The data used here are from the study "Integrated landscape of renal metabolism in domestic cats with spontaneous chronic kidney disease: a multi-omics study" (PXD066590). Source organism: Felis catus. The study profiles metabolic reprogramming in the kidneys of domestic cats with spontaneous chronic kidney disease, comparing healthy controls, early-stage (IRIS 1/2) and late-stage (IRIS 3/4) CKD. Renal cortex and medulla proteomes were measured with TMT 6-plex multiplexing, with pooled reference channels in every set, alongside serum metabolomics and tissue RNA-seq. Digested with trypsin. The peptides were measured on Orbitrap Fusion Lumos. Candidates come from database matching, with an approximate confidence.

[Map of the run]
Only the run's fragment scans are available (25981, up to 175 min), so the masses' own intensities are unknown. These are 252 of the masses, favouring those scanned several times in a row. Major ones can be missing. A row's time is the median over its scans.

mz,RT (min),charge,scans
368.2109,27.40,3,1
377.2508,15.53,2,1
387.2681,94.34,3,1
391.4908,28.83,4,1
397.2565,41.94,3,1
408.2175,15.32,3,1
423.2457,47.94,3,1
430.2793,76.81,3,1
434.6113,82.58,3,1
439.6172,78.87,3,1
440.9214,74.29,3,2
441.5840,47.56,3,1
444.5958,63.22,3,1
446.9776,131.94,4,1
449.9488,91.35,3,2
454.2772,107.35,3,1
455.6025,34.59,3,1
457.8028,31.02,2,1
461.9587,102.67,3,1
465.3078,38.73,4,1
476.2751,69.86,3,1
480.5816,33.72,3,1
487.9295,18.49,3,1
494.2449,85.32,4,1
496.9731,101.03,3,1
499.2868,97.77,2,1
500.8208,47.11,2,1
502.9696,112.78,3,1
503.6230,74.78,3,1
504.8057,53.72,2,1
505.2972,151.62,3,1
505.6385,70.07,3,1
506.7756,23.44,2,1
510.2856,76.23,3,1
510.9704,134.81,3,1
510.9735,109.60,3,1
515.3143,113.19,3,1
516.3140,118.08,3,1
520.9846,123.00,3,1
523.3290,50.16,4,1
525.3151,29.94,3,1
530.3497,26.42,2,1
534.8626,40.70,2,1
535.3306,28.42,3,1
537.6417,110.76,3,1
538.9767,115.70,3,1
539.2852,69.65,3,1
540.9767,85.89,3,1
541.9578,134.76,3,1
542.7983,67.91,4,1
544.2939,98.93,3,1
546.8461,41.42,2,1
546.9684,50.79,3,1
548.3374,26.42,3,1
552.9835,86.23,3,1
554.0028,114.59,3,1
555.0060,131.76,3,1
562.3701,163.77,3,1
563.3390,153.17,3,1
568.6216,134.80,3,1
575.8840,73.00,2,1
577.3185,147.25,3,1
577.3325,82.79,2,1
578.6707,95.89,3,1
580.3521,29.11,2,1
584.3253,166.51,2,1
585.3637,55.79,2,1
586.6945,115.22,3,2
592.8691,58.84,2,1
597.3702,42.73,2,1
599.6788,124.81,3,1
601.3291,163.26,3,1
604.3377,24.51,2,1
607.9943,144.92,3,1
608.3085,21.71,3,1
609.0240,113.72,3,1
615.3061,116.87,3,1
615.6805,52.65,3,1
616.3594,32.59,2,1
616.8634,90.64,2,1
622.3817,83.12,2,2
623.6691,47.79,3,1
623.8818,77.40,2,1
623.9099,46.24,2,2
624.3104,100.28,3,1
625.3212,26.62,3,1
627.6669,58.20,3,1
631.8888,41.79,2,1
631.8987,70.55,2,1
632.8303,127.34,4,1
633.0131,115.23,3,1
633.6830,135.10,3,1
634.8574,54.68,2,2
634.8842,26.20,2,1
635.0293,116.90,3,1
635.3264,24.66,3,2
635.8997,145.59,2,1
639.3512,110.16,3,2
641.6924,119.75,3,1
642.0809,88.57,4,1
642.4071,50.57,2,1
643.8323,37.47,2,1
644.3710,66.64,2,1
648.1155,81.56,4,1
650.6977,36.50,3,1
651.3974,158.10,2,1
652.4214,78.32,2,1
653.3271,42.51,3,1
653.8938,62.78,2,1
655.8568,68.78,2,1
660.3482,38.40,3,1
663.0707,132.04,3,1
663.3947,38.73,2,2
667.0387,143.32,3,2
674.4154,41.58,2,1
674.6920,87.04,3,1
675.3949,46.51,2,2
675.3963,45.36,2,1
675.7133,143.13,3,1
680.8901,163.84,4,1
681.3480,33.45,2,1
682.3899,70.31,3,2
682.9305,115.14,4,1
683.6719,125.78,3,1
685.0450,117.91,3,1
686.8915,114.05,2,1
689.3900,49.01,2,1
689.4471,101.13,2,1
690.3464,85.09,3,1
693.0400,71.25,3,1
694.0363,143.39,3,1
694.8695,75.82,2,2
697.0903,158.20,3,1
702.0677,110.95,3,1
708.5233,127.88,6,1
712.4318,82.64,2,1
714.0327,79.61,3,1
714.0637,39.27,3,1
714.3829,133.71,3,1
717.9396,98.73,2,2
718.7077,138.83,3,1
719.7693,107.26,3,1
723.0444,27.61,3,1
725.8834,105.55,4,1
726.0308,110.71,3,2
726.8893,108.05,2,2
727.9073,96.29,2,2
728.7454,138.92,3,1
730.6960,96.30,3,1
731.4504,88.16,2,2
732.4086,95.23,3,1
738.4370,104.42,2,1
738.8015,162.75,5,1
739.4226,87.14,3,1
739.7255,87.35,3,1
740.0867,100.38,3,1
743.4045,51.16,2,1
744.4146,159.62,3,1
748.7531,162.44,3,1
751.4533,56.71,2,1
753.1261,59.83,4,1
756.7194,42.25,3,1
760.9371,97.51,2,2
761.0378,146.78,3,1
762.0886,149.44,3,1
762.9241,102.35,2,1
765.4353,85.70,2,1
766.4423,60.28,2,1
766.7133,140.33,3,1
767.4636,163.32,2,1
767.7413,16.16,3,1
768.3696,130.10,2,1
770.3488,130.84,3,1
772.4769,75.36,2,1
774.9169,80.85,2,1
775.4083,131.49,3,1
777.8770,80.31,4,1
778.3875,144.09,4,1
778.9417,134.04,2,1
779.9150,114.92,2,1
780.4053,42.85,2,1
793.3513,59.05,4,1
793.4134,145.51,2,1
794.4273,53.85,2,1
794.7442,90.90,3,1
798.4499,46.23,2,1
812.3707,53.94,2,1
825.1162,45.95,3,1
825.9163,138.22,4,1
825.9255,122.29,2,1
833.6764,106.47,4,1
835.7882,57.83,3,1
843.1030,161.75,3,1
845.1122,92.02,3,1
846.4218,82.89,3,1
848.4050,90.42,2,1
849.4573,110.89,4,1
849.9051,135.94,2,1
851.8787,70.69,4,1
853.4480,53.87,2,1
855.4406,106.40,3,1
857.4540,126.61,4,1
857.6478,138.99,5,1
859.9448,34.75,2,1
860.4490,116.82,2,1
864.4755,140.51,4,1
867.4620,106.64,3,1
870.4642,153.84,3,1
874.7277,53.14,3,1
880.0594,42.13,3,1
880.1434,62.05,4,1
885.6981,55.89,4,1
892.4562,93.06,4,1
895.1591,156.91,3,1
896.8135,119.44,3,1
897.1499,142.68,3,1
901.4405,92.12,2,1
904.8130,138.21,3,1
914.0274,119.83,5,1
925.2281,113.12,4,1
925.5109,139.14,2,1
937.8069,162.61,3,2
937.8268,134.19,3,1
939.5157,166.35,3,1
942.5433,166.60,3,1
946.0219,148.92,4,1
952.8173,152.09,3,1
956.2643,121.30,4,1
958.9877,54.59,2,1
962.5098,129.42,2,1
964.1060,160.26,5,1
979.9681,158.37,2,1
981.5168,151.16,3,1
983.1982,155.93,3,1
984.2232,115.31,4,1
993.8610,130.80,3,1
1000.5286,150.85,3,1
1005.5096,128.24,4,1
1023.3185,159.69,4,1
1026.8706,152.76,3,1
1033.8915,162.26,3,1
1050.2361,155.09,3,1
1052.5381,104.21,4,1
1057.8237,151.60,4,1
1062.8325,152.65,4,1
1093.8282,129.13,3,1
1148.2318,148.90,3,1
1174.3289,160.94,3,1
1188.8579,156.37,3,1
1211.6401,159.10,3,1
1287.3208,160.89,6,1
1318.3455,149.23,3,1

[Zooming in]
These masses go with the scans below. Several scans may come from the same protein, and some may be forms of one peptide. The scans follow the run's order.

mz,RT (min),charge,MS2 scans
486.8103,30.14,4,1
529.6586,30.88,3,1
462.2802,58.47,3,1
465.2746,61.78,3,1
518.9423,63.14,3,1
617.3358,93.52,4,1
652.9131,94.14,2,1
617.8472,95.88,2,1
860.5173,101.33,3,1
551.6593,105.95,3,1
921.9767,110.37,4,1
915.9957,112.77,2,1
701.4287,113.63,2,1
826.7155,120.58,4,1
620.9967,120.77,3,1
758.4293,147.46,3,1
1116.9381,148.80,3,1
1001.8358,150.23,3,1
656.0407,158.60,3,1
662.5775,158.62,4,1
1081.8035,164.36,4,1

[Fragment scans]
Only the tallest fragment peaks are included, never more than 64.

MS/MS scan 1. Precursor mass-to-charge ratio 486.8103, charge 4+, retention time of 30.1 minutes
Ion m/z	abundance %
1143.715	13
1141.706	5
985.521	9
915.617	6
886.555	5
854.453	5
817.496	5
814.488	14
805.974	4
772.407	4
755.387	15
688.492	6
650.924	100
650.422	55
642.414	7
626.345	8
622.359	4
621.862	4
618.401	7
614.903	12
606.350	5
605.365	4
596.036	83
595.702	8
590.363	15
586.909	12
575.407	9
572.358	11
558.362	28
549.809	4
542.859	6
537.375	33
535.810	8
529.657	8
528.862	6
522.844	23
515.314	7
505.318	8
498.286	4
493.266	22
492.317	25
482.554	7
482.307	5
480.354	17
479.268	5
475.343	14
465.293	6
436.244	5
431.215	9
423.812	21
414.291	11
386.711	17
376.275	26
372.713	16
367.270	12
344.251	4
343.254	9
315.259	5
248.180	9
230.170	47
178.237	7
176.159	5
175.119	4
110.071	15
Marked peaks: 376.275 y1, 367.270 y2²⁺, 423.812 y3²⁺, 480.354 y4²⁺, 537.375 y5²⁺, 586.909 y6²⁺, 515.314 b2, 772.407 b4, 386.711 b4²⁺, 436.244 b5²⁺, 985.521 b6, 493.266 b6²⁺, 549.809 b7²⁺, 606.350 b8²⁺, 528.862 y5-NH3²⁺, 498.286 b2-NH3, 626.345 b3-NH3, 755.387 b4-NH3, 854.453 b5-NH3, 482.307 prec-H2O⁴⁺, 482.554 prec-NH3⁴⁺, 230.170 whole tag
Best hit: [+229.1629]-REQEVNILK[+229.1629]K[+229.1629] (99%)
From: Myosin-9 (MYH9, A0ABI7YXZ1)

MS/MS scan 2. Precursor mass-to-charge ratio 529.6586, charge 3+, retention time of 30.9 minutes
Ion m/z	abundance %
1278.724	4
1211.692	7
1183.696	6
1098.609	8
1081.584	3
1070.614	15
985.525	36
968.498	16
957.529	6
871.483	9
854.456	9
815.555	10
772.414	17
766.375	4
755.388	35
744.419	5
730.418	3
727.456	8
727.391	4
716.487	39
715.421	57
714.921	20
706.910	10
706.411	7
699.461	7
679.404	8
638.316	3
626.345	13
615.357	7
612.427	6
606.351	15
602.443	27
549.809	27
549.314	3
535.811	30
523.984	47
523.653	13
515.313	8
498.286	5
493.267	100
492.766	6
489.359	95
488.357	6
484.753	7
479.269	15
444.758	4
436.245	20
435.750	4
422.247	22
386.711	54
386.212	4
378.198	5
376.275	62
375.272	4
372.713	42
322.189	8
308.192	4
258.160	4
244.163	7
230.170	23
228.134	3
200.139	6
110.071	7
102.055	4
Against scan 1, this peptide measures about 357.26 Da lighter. Recurring here: that scan's b4, b4²⁺, b5²⁺, b6, b6²⁺, b7²⁺, b8²⁺ and y1.
Marked peaks: 376.275 y1, 489.359 y2, 602.443 y3, 716.487 y4, 815.555 y5, 515.313 b2, 258.160 b2²⁺, 322.189 b3²⁺, 772.414 b4, 386.711 b4²⁺, 871.483 b5, 436.245 b5²⁺, 985.525 b6, 493.267 b6²⁺, 1098.609 b7, 549.809 b7²⁺, 1211.692 b8, 606.351 b8²⁺, 699.461 y4-NH3, 1183.696 y8-H2O, 498.286 b2-NH3, 626.345 b3-NH3, 755.388 b4-NH3, 378.198 b4-NH3²⁺, 854.456 b5-NH3, 968.498 b6-NH3, 484.753 b6-NH3²⁺, 1081.584 b7-NH3, 744.419 a4, 957.529 a6, 1070.614 a7, 523.653 prec-H2O³⁺, 523.984 prec-NH3³⁺, 200.139 internal NI-CO, 228.134 internal NI, 102.055 imm. E, 230.170 whole tag
Best hit: [+229.1629]-REQEVNILK[+229.1629] (99%)
From: Myosin-9 (MYH9, A0ABI7YXZ1)

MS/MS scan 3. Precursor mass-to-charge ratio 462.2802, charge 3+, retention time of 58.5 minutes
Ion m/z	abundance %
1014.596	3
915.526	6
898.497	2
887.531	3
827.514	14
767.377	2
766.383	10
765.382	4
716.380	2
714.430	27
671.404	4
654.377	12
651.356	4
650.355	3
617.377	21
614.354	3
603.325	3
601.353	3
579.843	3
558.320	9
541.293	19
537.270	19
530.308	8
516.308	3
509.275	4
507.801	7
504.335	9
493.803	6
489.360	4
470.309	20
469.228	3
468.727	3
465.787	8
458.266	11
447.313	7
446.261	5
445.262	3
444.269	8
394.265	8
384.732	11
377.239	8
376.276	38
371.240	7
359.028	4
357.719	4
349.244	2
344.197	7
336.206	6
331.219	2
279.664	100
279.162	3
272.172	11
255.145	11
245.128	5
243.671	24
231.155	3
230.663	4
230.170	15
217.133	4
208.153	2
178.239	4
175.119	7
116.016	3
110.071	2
Marked peaks: 175.119 y1, 272.172 y2, 371.240 y3, 470.309 y4, 617.377 y5, 714.430 y6, 357.719 y6²⁺, 827.514 y7, 558.320 b3, 279.664 b3²⁺, 671.404 b4, 336.206 b4²⁺, 384.732 b5²⁺, 915.526 b6, 458.266 b6²⁺, 1014.596 b7, 507.801 b7²⁺, 255.145 y2-NH3, 541.293 b3-NH3, 654.377 b4-NH3, 898.497 b6-NH3, 887.531 a6, 217.133 internal PF-CO, 245.128 internal PF, 344.197 internal PFV, 230.170 whole tag
Best hit: [+229.1629]-RGDLPFVVPR (99%)
From: Myosin-9 (MYH9, A0ABI7YXZ1)

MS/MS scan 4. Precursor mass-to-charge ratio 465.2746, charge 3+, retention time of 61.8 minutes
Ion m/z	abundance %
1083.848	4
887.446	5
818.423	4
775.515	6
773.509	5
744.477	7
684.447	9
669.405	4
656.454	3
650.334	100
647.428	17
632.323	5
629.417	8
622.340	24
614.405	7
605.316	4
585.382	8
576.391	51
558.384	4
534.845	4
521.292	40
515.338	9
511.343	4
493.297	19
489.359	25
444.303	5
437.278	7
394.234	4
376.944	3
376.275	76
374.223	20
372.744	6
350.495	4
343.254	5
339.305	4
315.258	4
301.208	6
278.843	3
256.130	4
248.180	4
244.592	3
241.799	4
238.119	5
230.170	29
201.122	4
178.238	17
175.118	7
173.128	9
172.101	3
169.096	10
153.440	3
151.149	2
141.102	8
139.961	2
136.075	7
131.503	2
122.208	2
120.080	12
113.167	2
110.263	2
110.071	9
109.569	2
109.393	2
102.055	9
Marked peaks: 376.275 y1, 489.359 y2, 576.391 y3, 647.428 y4, 744.477 y5, 372.744 y5²⁺, 374.223 b2, 521.292 b3, 650.334 b4, 818.423 b6, 558.384 y3-H2O, 629.417 y4-H2O, 632.323 b4-H2O, 887.446 b7-H2O, 493.297 a3, 622.340 a4, 141.102 internal PA-CO, 169.096 internal PA, 173.128 internal SL-CO, 201.122 internal SL, 238.119 internal PAS-H2O, 256.130 internal PAS, 102.055 imm. E, 120.080 imm. F, 230.170 whole tag
Best hit: [+229.1629]-SGFEPASLK[+229.1629] (99%)
From: Myosin-9 (MYH9, A0ABI7YXZ1)

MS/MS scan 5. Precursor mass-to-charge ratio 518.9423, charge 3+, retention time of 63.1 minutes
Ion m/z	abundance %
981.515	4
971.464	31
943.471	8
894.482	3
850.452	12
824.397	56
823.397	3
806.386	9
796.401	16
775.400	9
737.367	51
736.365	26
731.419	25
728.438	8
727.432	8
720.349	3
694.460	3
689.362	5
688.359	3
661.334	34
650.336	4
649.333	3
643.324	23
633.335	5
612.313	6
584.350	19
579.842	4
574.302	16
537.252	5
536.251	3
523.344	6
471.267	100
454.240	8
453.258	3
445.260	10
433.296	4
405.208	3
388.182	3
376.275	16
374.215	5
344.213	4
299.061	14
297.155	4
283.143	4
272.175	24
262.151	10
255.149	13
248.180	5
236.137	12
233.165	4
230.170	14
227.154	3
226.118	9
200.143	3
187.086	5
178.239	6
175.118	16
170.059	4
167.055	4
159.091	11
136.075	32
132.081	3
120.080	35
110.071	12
Marked peaks: 175.118 y1, 374.215 y3, 471.267 y4, 236.137 y4²⁺, 584.350 y5, 731.419 y6, 894.482 y7, 981.515 y8, 344.213 b1, 445.260 b2, 574.302 b3, 661.334 b4, 824.397 b5, 971.464 b6, 453.258 y4-H2O, 454.240 y4-NH3, 643.324 b4-H2O, 806.386 b5-H2O, 633.335 a4, 796.401 a5, 943.471 a6, 226.118 internal PQ, 297.155 internal PQA, 120.080 imm. F, 136.075 imm. Y, 230.170 whole tag
Best hit: [+229.1629]-NTESYFIPQAR (99%)
From: Platelet endothelial cell adhesion molecule (PECAM1, A0ABI7ZV61)

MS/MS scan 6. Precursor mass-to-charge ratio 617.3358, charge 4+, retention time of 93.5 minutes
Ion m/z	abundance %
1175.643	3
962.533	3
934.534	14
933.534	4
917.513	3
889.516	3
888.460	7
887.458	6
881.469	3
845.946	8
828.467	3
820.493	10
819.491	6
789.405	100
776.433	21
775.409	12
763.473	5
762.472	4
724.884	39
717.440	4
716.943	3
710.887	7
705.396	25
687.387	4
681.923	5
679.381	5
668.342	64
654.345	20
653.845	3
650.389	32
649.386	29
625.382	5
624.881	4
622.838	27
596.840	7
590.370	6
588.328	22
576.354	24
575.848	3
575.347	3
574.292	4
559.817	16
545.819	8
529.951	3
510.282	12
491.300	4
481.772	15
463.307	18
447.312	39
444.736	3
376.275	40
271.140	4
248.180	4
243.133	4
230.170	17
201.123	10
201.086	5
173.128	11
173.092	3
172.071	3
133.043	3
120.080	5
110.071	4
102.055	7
Marked peaks: 376.275 y1, 447.312 y2, 576.354 y3, 705.396 y4, 776.433 y5, 889.516 y6, 962.533 b4, 481.772 b4²⁺, 510.282 b5²⁺, 559.817 b6²⁺, 1175.643 b7, 588.328 b7²⁺, 668.342 b8²⁺, 724.884 b9²⁺, 789.405 b10²⁺, 845.946 b11²⁺, 881.469 b12²⁺, 687.387 y4-H2O, 173.092 internal AE-CO, 201.086 internal AE, 243.133 internal LE, 102.055 imm. E, 133.043 imm. C(cam), 230.170 whole tag
Best hit: [+229.1629]-K[+229.1629]MEDGVGC[+57.0215]LEIAEEAK[+229.1629] (99%)
From: Myosin-9 (MYH9, A0ABI7YXZ1)

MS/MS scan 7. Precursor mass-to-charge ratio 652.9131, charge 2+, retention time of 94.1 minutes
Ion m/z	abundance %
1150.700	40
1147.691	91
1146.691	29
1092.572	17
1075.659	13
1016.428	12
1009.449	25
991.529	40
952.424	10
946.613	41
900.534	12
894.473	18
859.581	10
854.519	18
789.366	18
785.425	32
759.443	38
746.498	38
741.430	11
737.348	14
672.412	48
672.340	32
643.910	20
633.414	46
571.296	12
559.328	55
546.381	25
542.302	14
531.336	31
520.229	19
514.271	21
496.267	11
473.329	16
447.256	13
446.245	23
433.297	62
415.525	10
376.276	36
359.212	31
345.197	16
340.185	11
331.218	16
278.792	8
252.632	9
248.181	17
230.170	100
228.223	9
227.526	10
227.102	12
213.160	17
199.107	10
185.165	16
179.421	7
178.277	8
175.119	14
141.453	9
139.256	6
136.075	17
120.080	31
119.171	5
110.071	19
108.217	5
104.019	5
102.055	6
Marked peaks: 376.276 y1, 433.297 y2, 546.381 y3, 633.414 y4, 746.498 y5, 859.581 y6, 946.613 y7, 359.212 b1, 446.245 b2, 559.328 b3, 672.412 b4, 759.443 b5, 741.430 b5-H2O, 854.519 b6-H2O, 331.218 a1, 531.336 a3, 643.910 prec-H2O²⁺, 102.055 imm. E, 230.170 whole tag
Best hit: [+229.1629]-ESLLSIGK[+229.1629] (99%)
From: Protein FAM136A (FAM136A, A0ABI7X973)

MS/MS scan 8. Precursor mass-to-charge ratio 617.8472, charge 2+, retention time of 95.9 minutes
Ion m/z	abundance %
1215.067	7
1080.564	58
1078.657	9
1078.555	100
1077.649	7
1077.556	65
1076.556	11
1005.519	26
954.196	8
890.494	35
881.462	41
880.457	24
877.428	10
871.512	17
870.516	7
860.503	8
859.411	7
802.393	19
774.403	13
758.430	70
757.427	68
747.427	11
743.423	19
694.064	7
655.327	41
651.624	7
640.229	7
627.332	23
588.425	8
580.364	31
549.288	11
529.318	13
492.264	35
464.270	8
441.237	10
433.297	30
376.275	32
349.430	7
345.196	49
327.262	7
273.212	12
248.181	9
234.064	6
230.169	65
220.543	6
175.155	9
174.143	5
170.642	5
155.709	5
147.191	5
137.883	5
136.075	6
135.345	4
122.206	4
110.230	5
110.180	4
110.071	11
Marked peaks: nothing assigned
Best hit: no reliable match

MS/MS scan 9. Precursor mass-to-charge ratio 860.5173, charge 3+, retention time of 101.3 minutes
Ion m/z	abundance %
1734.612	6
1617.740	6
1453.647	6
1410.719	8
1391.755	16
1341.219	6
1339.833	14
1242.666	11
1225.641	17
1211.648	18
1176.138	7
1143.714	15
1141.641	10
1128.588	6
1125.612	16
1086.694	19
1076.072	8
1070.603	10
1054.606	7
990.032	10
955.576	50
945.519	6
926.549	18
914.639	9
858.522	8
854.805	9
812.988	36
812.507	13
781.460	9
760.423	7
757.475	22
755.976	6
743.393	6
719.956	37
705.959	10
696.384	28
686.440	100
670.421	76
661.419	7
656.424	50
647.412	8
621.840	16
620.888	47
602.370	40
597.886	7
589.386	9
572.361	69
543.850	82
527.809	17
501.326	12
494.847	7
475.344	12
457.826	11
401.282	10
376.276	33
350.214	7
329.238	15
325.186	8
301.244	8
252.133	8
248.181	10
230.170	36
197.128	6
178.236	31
Marked peaks: 376.276 y1, 475.344 y2, 589.386 y3, 686.440 y4, 757.475 y5, 858.522 y6, 955.576 y7, 1070.603 y8, 1141.641 y9, 401.282 b3²⁺, 914.639 b4, 457.826 b4²⁺, 1086.694 b6, 543.850 b6²⁺, 1143.714 b7, 572.361 b7²⁺, 620.888 b8²⁺, 1339.833 b9, 670.421 b9²⁺, 719.956 b10²⁺, 812.988 b12²⁺, 661.419 b9-H2O²⁺, 197.128 internal PV, 230.170 whole tag
Best hit: [+229.1629]-K[+229.1629]TLLGDGPVVADPTAPNVK[+229.1629] (99%)
From: Rho GDP dissociation inhibitor beta (ARHGDIB, A0ABI7ZW65)

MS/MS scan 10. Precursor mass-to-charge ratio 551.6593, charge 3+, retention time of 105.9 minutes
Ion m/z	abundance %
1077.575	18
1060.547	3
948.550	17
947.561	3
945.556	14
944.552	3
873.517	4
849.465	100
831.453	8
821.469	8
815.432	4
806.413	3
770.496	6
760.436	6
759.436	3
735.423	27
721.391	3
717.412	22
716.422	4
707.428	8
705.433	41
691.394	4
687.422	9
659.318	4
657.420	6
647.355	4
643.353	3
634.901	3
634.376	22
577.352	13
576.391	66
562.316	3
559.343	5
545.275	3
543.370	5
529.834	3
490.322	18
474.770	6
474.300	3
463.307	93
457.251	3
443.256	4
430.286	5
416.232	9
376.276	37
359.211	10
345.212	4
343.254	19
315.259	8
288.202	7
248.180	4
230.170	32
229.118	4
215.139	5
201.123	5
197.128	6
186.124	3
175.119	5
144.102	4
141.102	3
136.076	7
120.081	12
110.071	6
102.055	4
Marked peaks: 376.276 y1, 463.307 y2, 576.391 y3, 705.433 y4, 343.254 b1, 490.322 b2, 577.352 b3, 634.376 b4, 735.423 b5, 849.465 b6, 1077.575 b8, 687.422 y4-H2O, 559.343 b3-H2O, 717.412 b5-H2O, 831.453 b6-H2O, 1060.547 b8-NH3, 315.259 a1, 707.428 a5, 821.469 a6, 201.123 internal IS, 229.118 internal VE, 102.055 imm. E, 120.081 imm. F, 230.170 whole tag
Best hit: [+229.1629]-IFSGTNVEISK[+229.1629] (99%)
From: Platelet endothelial cell adhesion molecule (PECAM1, A0ABI7ZV61)

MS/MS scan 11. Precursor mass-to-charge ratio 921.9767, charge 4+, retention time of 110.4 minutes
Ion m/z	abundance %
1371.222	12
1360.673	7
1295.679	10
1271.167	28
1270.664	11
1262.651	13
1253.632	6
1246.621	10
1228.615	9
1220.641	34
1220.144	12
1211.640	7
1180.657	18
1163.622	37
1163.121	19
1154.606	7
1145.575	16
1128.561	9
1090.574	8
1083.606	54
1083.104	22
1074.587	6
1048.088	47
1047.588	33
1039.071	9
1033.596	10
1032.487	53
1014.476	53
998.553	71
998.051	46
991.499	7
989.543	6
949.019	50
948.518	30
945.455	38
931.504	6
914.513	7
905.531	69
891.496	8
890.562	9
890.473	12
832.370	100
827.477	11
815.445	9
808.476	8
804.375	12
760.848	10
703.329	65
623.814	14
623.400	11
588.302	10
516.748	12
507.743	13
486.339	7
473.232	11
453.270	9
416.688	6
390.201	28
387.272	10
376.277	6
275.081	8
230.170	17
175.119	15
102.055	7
Marked peaks: 175.119 y1, 387.272 y3, 486.339 y4, 623.400 y5, 808.476 y7, 905.531 y8, 453.270 y8²⁺, 1033.596 y9, 1180.657 y10, 1295.679 y11, 891.496 y13²⁺, 948.518 y14²⁺, 998.051 y15²⁺, 1047.588 y16²⁺, 1083.104 y17²⁺, 1163.121 y18²⁺, 1220.144 y19²⁺, 1270.664 y20²⁺, 390.201 b1, 588.302 b3, 703.329 b4, 832.370 b5, 945.455 b6, 1032.487 b7, 1145.575 b8, 1246.621 b9, 1360.673 b10, 1163.622 y10-NH3, 989.543 y15-NH3²⁺, 1039.071 y16-NH3²⁺, 1074.587 y17-NH3²⁺, 1154.606 y18-NH3²⁺, 1014.476 b7-H2O, 1228.615 b9-H2O, 804.375 a5, 275.081 internal NC[+57.0215], 102.055 imm. E, 230.170 whole tag, 949.019 y14²⁺ isotope, 998.553 y15²⁺ isotope, 1048.088 y16²⁺ isotope, 1083.606 y17²⁺ isotope, 1271.167 y20²⁺ isotope
Best hit: [+229.1629]-C[+57.0215]PTDELSLTNC[+57.0215]AVVNEK[+229.1629]DFQPGQHVIVR (99%)
From: Vesicle-fusing ATPase (NSF, A0ABI7Y1H0)

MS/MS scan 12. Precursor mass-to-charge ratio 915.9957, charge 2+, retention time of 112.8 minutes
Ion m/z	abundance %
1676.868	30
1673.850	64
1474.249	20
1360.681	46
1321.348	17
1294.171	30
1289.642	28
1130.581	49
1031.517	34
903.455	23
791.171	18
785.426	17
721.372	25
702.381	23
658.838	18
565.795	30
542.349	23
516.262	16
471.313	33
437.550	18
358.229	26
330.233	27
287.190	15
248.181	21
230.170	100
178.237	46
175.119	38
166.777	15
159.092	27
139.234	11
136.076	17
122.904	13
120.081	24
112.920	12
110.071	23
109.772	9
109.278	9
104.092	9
Marked peaks: 175.119 y1, 1289.642 y10, 1360.681 y11, 287.190 b1, 358.229 b2, 471.313 b3, 542.349 b4, 702.381 b5, 903.455 b7, 1031.517 b8, 1130.581 b9, 330.233 a2, 159.092 imm. W, 230.170 whole tag
Best hit: [+229.1629]-GALAC[+57.0215]SNQVWILNR (99%)
From: Aminopeptidase N (ANPEP, P79171)

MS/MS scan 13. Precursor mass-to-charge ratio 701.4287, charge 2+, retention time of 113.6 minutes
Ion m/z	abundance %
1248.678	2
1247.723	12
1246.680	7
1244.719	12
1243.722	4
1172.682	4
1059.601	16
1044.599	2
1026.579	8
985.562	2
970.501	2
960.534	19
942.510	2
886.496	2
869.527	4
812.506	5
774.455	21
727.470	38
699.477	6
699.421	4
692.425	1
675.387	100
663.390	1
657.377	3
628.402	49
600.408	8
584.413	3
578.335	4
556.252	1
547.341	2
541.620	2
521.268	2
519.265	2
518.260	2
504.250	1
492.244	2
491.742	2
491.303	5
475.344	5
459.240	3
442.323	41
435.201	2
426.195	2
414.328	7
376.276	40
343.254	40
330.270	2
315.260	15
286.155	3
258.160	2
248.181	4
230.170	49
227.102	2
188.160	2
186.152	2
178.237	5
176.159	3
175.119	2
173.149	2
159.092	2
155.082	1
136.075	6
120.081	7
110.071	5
Marked peaks: 376.276 y1, 491.303 y2, 578.335 y3, 675.387 y4, 774.455 y5, 960.534 y6, 1059.601 y7, 343.254 b1, 442.323 b2, 628.402 b3, 727.470 b4, 1026.579 b7, 657.377 y4-H2O, 315.260 a1, 414.328 a2, 600.408 a3, 699.477 a4, 692.425 prec-H2O²⁺, 258.160 internal VW-CO, 286.155 internal VW, 159.092 imm. W, 230.170 whole tag
Best hit: [+229.1629]-LVWVPSDK[+229.1629] (99%)
From: Myosin-9 (MYH9, A0ABI7YXZ1)

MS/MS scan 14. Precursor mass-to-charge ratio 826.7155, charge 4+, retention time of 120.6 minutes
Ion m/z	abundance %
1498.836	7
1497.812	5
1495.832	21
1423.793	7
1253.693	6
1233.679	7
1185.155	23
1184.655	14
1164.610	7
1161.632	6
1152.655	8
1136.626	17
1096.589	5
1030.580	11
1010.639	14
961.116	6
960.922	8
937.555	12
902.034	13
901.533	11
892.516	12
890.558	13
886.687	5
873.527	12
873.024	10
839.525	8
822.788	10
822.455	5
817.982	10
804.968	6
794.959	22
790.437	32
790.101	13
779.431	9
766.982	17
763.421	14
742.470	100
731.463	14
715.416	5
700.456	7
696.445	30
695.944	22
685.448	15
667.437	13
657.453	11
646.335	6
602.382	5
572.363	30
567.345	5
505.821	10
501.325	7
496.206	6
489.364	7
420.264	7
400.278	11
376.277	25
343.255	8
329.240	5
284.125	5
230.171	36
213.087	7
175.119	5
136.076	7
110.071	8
Marked peaks: 376.277 y1, 700.456 y4, 1010.639 y7, 505.821 y7²⁺, 667.437 y10²⁺, 695.944 y11²⁺, 731.463 y12²⁺, 766.982 y13²⁺, 873.024 y15²⁺, 901.533 y16²⁺, 1184.655 y22²⁺, 790.101 y22³⁺, 822.455 y23³⁺, 343.255 b1, 572.363 b4, 685.448 b5, 742.470 b6, 839.525 b7, 657.453 a5, 213.087 internal PD, 284.125 internal PDA, 496.206 internal PPDGE, 230.171 whole tag, 696.445 y11²⁺ isotope, 790.437 y22³⁺ isotope, 822.788 y23³⁺ isotope, 873.527 y15²⁺ isotope, 902.034 y16²⁺ isotope, 1185.155 y22²⁺ isotope
Best hit: [+229.1629]-LTAGLGPPPPDGEAGPDAAGPLLPGRPQVK[+229.1629] (99%)
From: Carboxypeptidase D (CPD, A0ABI8A8X7)
Likely interfering peptide: [+229.1629]-GITFDSGGISIK[+229.1629], 2+, precursor 826.98. Ions: 400.278 b2, 489.364 y2, 501.325 b3, 763.421 b5, 890.558 y7, 1152.655 y9, 1164.610 b10, 1253.693 y10

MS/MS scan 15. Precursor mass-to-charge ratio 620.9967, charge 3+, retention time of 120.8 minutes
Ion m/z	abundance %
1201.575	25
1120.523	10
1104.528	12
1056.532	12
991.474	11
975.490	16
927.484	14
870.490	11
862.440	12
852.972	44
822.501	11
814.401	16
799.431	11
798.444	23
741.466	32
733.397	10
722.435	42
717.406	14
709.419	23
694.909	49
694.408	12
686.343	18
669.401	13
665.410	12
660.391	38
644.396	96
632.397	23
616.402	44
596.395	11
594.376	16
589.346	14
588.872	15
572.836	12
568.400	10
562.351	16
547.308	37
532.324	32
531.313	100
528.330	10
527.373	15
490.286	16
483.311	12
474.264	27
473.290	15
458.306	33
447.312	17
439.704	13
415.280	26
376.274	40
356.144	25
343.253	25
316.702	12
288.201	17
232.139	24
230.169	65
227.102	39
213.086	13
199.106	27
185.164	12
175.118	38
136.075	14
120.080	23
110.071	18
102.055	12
Marked peaks: 175.118 y1, 288.201 y2, 458.306 y4, 589.346 y5, 717.406 y6, 975.490 y8, 1104.528 y9, 1201.575 y10, 686.343 y12²⁺, 343.253 b1, 490.286 b2, 547.308 b3, 660.391 b4, 483.311 b3-CH4SO, 596.395 b4-CH4SO, 632.397 a4, 356.144 internal PEE, 102.055 imm. E, 230.169 whole tag
Best hit: [+229.1629]-IM[+15.9949]GIPEEEQMGLLR (90%); else [+229.1629]-IMGIPEEEQM[+15.9949]GLLR (5%)
From: Myosin-9 (MYH9, A0ABI7YXZ1)

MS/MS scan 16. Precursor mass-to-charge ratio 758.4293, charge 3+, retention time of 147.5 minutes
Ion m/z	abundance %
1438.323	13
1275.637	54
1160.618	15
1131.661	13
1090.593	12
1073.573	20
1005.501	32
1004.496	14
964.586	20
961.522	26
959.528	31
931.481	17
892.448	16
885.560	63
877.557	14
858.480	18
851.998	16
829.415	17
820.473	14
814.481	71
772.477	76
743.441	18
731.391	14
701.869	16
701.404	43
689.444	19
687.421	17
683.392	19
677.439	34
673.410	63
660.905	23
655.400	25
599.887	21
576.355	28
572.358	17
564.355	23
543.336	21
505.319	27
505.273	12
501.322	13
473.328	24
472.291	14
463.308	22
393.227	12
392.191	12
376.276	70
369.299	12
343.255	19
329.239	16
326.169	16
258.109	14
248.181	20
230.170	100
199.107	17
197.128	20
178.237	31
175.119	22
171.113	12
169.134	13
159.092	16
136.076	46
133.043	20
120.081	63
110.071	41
Marked peaks: nothing assigned
Best hit: not identified

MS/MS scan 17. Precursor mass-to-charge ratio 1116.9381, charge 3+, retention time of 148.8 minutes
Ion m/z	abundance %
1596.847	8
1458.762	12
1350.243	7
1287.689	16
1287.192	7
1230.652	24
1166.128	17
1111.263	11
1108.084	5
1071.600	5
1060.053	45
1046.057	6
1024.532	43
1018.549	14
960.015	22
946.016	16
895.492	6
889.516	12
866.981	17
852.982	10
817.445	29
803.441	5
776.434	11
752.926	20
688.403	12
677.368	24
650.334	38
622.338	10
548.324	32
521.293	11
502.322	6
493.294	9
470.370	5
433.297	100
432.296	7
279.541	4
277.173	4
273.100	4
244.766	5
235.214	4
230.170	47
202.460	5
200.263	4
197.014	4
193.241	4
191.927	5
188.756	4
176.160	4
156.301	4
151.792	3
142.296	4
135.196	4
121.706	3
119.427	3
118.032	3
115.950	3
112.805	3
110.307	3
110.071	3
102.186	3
Relative to scan 4, the neutral mass is about 1954.99 Da heavier. The peaks in common include scan 4's b3 and b4. Shifted by that mass, divided by the ion's charge: scan 4's y5²⁺ to 1350.243 (y21²⁺ here).
Marked peaks: 433.297 y2, 548.324 y3, 677.368 y4, 776.434 y5, 889.516 y6, 1350.243 y21²⁺, 521.293 b3, 650.334 b4, 1018.549 b8, 688.403 b9²⁺, 752.926 b10²⁺, 817.445 b11²⁺, 866.981 b12²⁺, 895.492 b13²⁺, 960.015 b14²⁺, 1024.532 b15²⁺, 1060.053 b16²⁺, 1166.128 b18²⁺, 1230.652 b19²⁺, 1287.192 b20²⁺, 1458.762 b23²⁺, 1108.084 b17-NH3²⁺, 493.294 a3, 622.338 a4, 1111.263 prec-NH3³⁺, 230.170 whole tag, 1287.689 b20²⁺ isotope
Best hit: [+229.1629]-SGFEPASLK[+229.1629]EEVGEEAIVELVEN[+0.9840]GK[+229.1629] (99%)
From: Myosin-9 (MYH9, A0ABI7YXZ1)

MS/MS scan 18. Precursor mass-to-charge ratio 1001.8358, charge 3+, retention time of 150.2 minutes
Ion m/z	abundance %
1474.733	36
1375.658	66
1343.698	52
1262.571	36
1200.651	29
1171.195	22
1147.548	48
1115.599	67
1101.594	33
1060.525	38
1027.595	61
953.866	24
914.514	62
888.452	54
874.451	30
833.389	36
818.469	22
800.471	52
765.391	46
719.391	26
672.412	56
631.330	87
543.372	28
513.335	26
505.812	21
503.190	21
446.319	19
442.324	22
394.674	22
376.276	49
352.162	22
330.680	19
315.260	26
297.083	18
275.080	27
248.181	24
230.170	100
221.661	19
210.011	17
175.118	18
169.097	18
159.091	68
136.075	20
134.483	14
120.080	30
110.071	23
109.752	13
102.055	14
Marked peaks: 175.118 y1, 631.330 y5, 833.389 y7, 1060.525 y10, 1147.548 y11, 1262.571 y12, 1375.658 y13, 1474.733 y14, 442.324 b2, 543.372 b3, 672.412 b4, 800.471 b5, 914.514 b6, 1027.595 b7, 1343.698 b10, 315.260 a1, 503.190 internal SDNW, 102.055 imm. E, 159.091 imm. W, 230.170 whole tag
Best hit: [+229.1629]-LVTEQNLSDNWVIDSGAVSDWNVGR (99%)
From: Low molecular weight phosphotyrosine protein phosphatase (A0ABI7VTE2)

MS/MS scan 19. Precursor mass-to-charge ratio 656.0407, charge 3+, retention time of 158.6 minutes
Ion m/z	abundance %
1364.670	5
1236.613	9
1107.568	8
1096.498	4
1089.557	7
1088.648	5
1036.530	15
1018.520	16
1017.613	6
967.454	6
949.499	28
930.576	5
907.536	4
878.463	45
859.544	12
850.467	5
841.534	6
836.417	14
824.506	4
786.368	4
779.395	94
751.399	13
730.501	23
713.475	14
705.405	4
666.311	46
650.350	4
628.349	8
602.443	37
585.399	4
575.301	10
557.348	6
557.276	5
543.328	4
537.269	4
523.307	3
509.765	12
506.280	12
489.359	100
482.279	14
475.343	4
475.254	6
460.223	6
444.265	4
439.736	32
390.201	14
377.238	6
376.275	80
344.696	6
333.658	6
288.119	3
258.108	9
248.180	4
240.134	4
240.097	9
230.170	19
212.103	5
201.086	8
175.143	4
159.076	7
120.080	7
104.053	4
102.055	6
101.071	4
Marked peaks: 376.275 y1, 489.359 y2, 602.443 y3, 730.501 y4, 859.544 y5, 930.576 y6, 1017.613 y7, 1088.648 y8, 377.238 b1, 506.280 b2, 666.311 b3, 779.395 b4, 878.463 b5, 949.499 b6, 1036.530 b7, 1107.568 b8, 1236.613 b9, 1364.670 b10, 713.475 y4-NH3, 841.534 y5-H2O, 1018.520 b7-H2O, 1089.557 b8-H2O, 751.399 a4, 850.467 a5, 159.076 internal AS, 201.086 internal AE, 240.097 internal EQ-H2O, 258.108 internal EQ, 288.119 internal SAE, 101.071 imm. Q, 102.055 imm. E, 120.080 imm. F, 230.170 whole tag
Best hit: [+229.1629]-FEC[+57.0215]LVASAEQLLK[+229.1629] (99%)
From: Dipeptidyl aminopeptidase III (P3H1, A0ABI8ASH2)

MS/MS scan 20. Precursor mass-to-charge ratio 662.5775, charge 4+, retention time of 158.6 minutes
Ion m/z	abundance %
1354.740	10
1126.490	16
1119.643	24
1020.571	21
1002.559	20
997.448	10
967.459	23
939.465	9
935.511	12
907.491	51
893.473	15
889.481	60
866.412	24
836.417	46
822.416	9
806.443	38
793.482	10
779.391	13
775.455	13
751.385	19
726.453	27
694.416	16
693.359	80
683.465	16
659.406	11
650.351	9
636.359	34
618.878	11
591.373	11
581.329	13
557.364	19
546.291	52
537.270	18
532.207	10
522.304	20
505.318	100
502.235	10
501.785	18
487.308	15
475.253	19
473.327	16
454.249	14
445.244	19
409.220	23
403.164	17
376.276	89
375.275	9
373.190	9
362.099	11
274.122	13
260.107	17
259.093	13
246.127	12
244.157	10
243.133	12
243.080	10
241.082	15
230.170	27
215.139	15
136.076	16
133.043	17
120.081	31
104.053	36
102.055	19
Marked peaks: 376.276 y1, 505.318 y2, 636.359 y3, 751.385 y4, 866.412 y5, 997.448 y6, 1126.490 y7, 475.253 b2, 546.291 b3, 693.359 b4, 806.443 b5, 907.491 b6, 1020.571 b7, 1119.643 b8, 487.308 y2-H2O, 244.157 y2-H2O²⁺, 889.481 b6-H2O, 1002.559 b7-H2O, 215.139 internal LT, 241.082 internal EE-H2O, 243.133 internal LE, 246.127 internal C[+57.0215]L-CO, 259.093 internal EE, 260.107 internal VC[+57.0215], 274.122 internal C[+57.0215]L, 362.099 internal MDD, 373.190 internal IVC[+57.0215], 403.164 internal C[+57.0215]LE, 502.235 internal VC[+57.0215]LE, 532.207 internal C[+57.0215]LEE, 102.055 imm. E, 104.053 imm. M, 120.081 imm. F, 133.043 imm. C(cam), 230.170 whole tag
Best hit: [+229.1629]-NMAFLTIVC[+57.0215]LEEMDDMEK[+229.1629] (99%)
From: Gamma-interferon-inducible lysosomal thiol reductase (IFI30, A0ABI8AEH2)

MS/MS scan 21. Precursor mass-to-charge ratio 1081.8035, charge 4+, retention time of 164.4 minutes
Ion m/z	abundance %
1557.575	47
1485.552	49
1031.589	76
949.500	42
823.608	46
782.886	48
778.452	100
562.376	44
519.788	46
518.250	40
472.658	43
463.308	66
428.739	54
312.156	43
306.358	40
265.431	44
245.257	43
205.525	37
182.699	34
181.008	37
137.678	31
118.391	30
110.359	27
Marked peaks: nothing assigned
Best hit: no peptide assigned

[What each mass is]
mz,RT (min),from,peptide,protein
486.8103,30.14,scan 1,[+229.1629]-REQEVNILK[+229.1629]K[+229.1629],MYH9
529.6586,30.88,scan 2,[+229.1629]-REQEVNILK[+229.1629],MYH9
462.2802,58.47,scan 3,[+229.1629]-RGDLPFVVPR,MYH9
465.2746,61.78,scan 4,[+229.1629]-SGFEPASLK[+229.1629],MYH9
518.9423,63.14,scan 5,[+229.1629]-NTESYFIPQAR,PECAM1
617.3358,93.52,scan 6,[+229.1629]-K[+229.1629]MEDGVGC[+57.0215]LEIAEEAK[+229.1629],MYH9
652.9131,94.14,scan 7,[+229.1629]-ESLLSIGK[+229.1629],FAM136A
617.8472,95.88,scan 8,unknown,-
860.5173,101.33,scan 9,[+229.1629]-K[+229.1629]TLLGDGPVVADPTAPNVK[+229.1629],ARHGDIB
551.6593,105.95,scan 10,[+229.1629]-IFSGTNVEISK[+229.1629],PECAM1
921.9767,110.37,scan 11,[+229.1629]-C[+57.0215]PTDELSLTNC[+57.0215]AVVNEK[+229.1629]DFQPGQHVIVR,NSF
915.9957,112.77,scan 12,[+229.1629]-GALAC[+57.0215]SNQVWILNR,ANPEP
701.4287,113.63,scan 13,[+229.1629]-LVWVPSDK[+229.1629],MYH9
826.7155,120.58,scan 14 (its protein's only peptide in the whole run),[+229.1629]-LTAGLGPPPPDGEAGPDAAGPLLPGRPQVK[+229.1629],CPD (rests on one peptide)
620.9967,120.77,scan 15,[+229.1629]-IM[+15.9949]GIPEEEQMGLLR (site uncertain),MYH9
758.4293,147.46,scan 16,unknown,-
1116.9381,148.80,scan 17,[+229.1629]-SGFEPASLK[+229.1629]EEVGEEAIVELVEN[+0.9840]GK[+229.1629],MYH9
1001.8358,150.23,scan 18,[+229.1629]-LVTEQNLSDNWVIDSGAVSDWNVGR,Low molecular weight phosphotyrosine protein phosphatase (A0ABI7VTE2)
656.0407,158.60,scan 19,[+229.1629]-FEC[+57.0215]LVASAEQLLK[+229.1629],P3H1
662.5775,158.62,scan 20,[+229.1629]-NMAFLTIVC[+57.0215]LEEMDDMEK[+229.1629],IFI30
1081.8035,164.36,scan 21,unknown,-

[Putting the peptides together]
- Scans 1, 2, 3, 4, 6, 13, 15 and 17: 8 peptides of Myosin-9 (MYH9, A0ABI7YXZ1). These scans cover residues 31-63, 328-341, 1186-1195, 1393-1408 and 1944-1953 of its 1981 residues.
- Scans 5 and 10: 2 peptides of Platelet endothelial cell adhesion molecule (PECAM1, A0ABI7ZV61). These scans cover residues 90-100 and 210-220 of its 764 residues.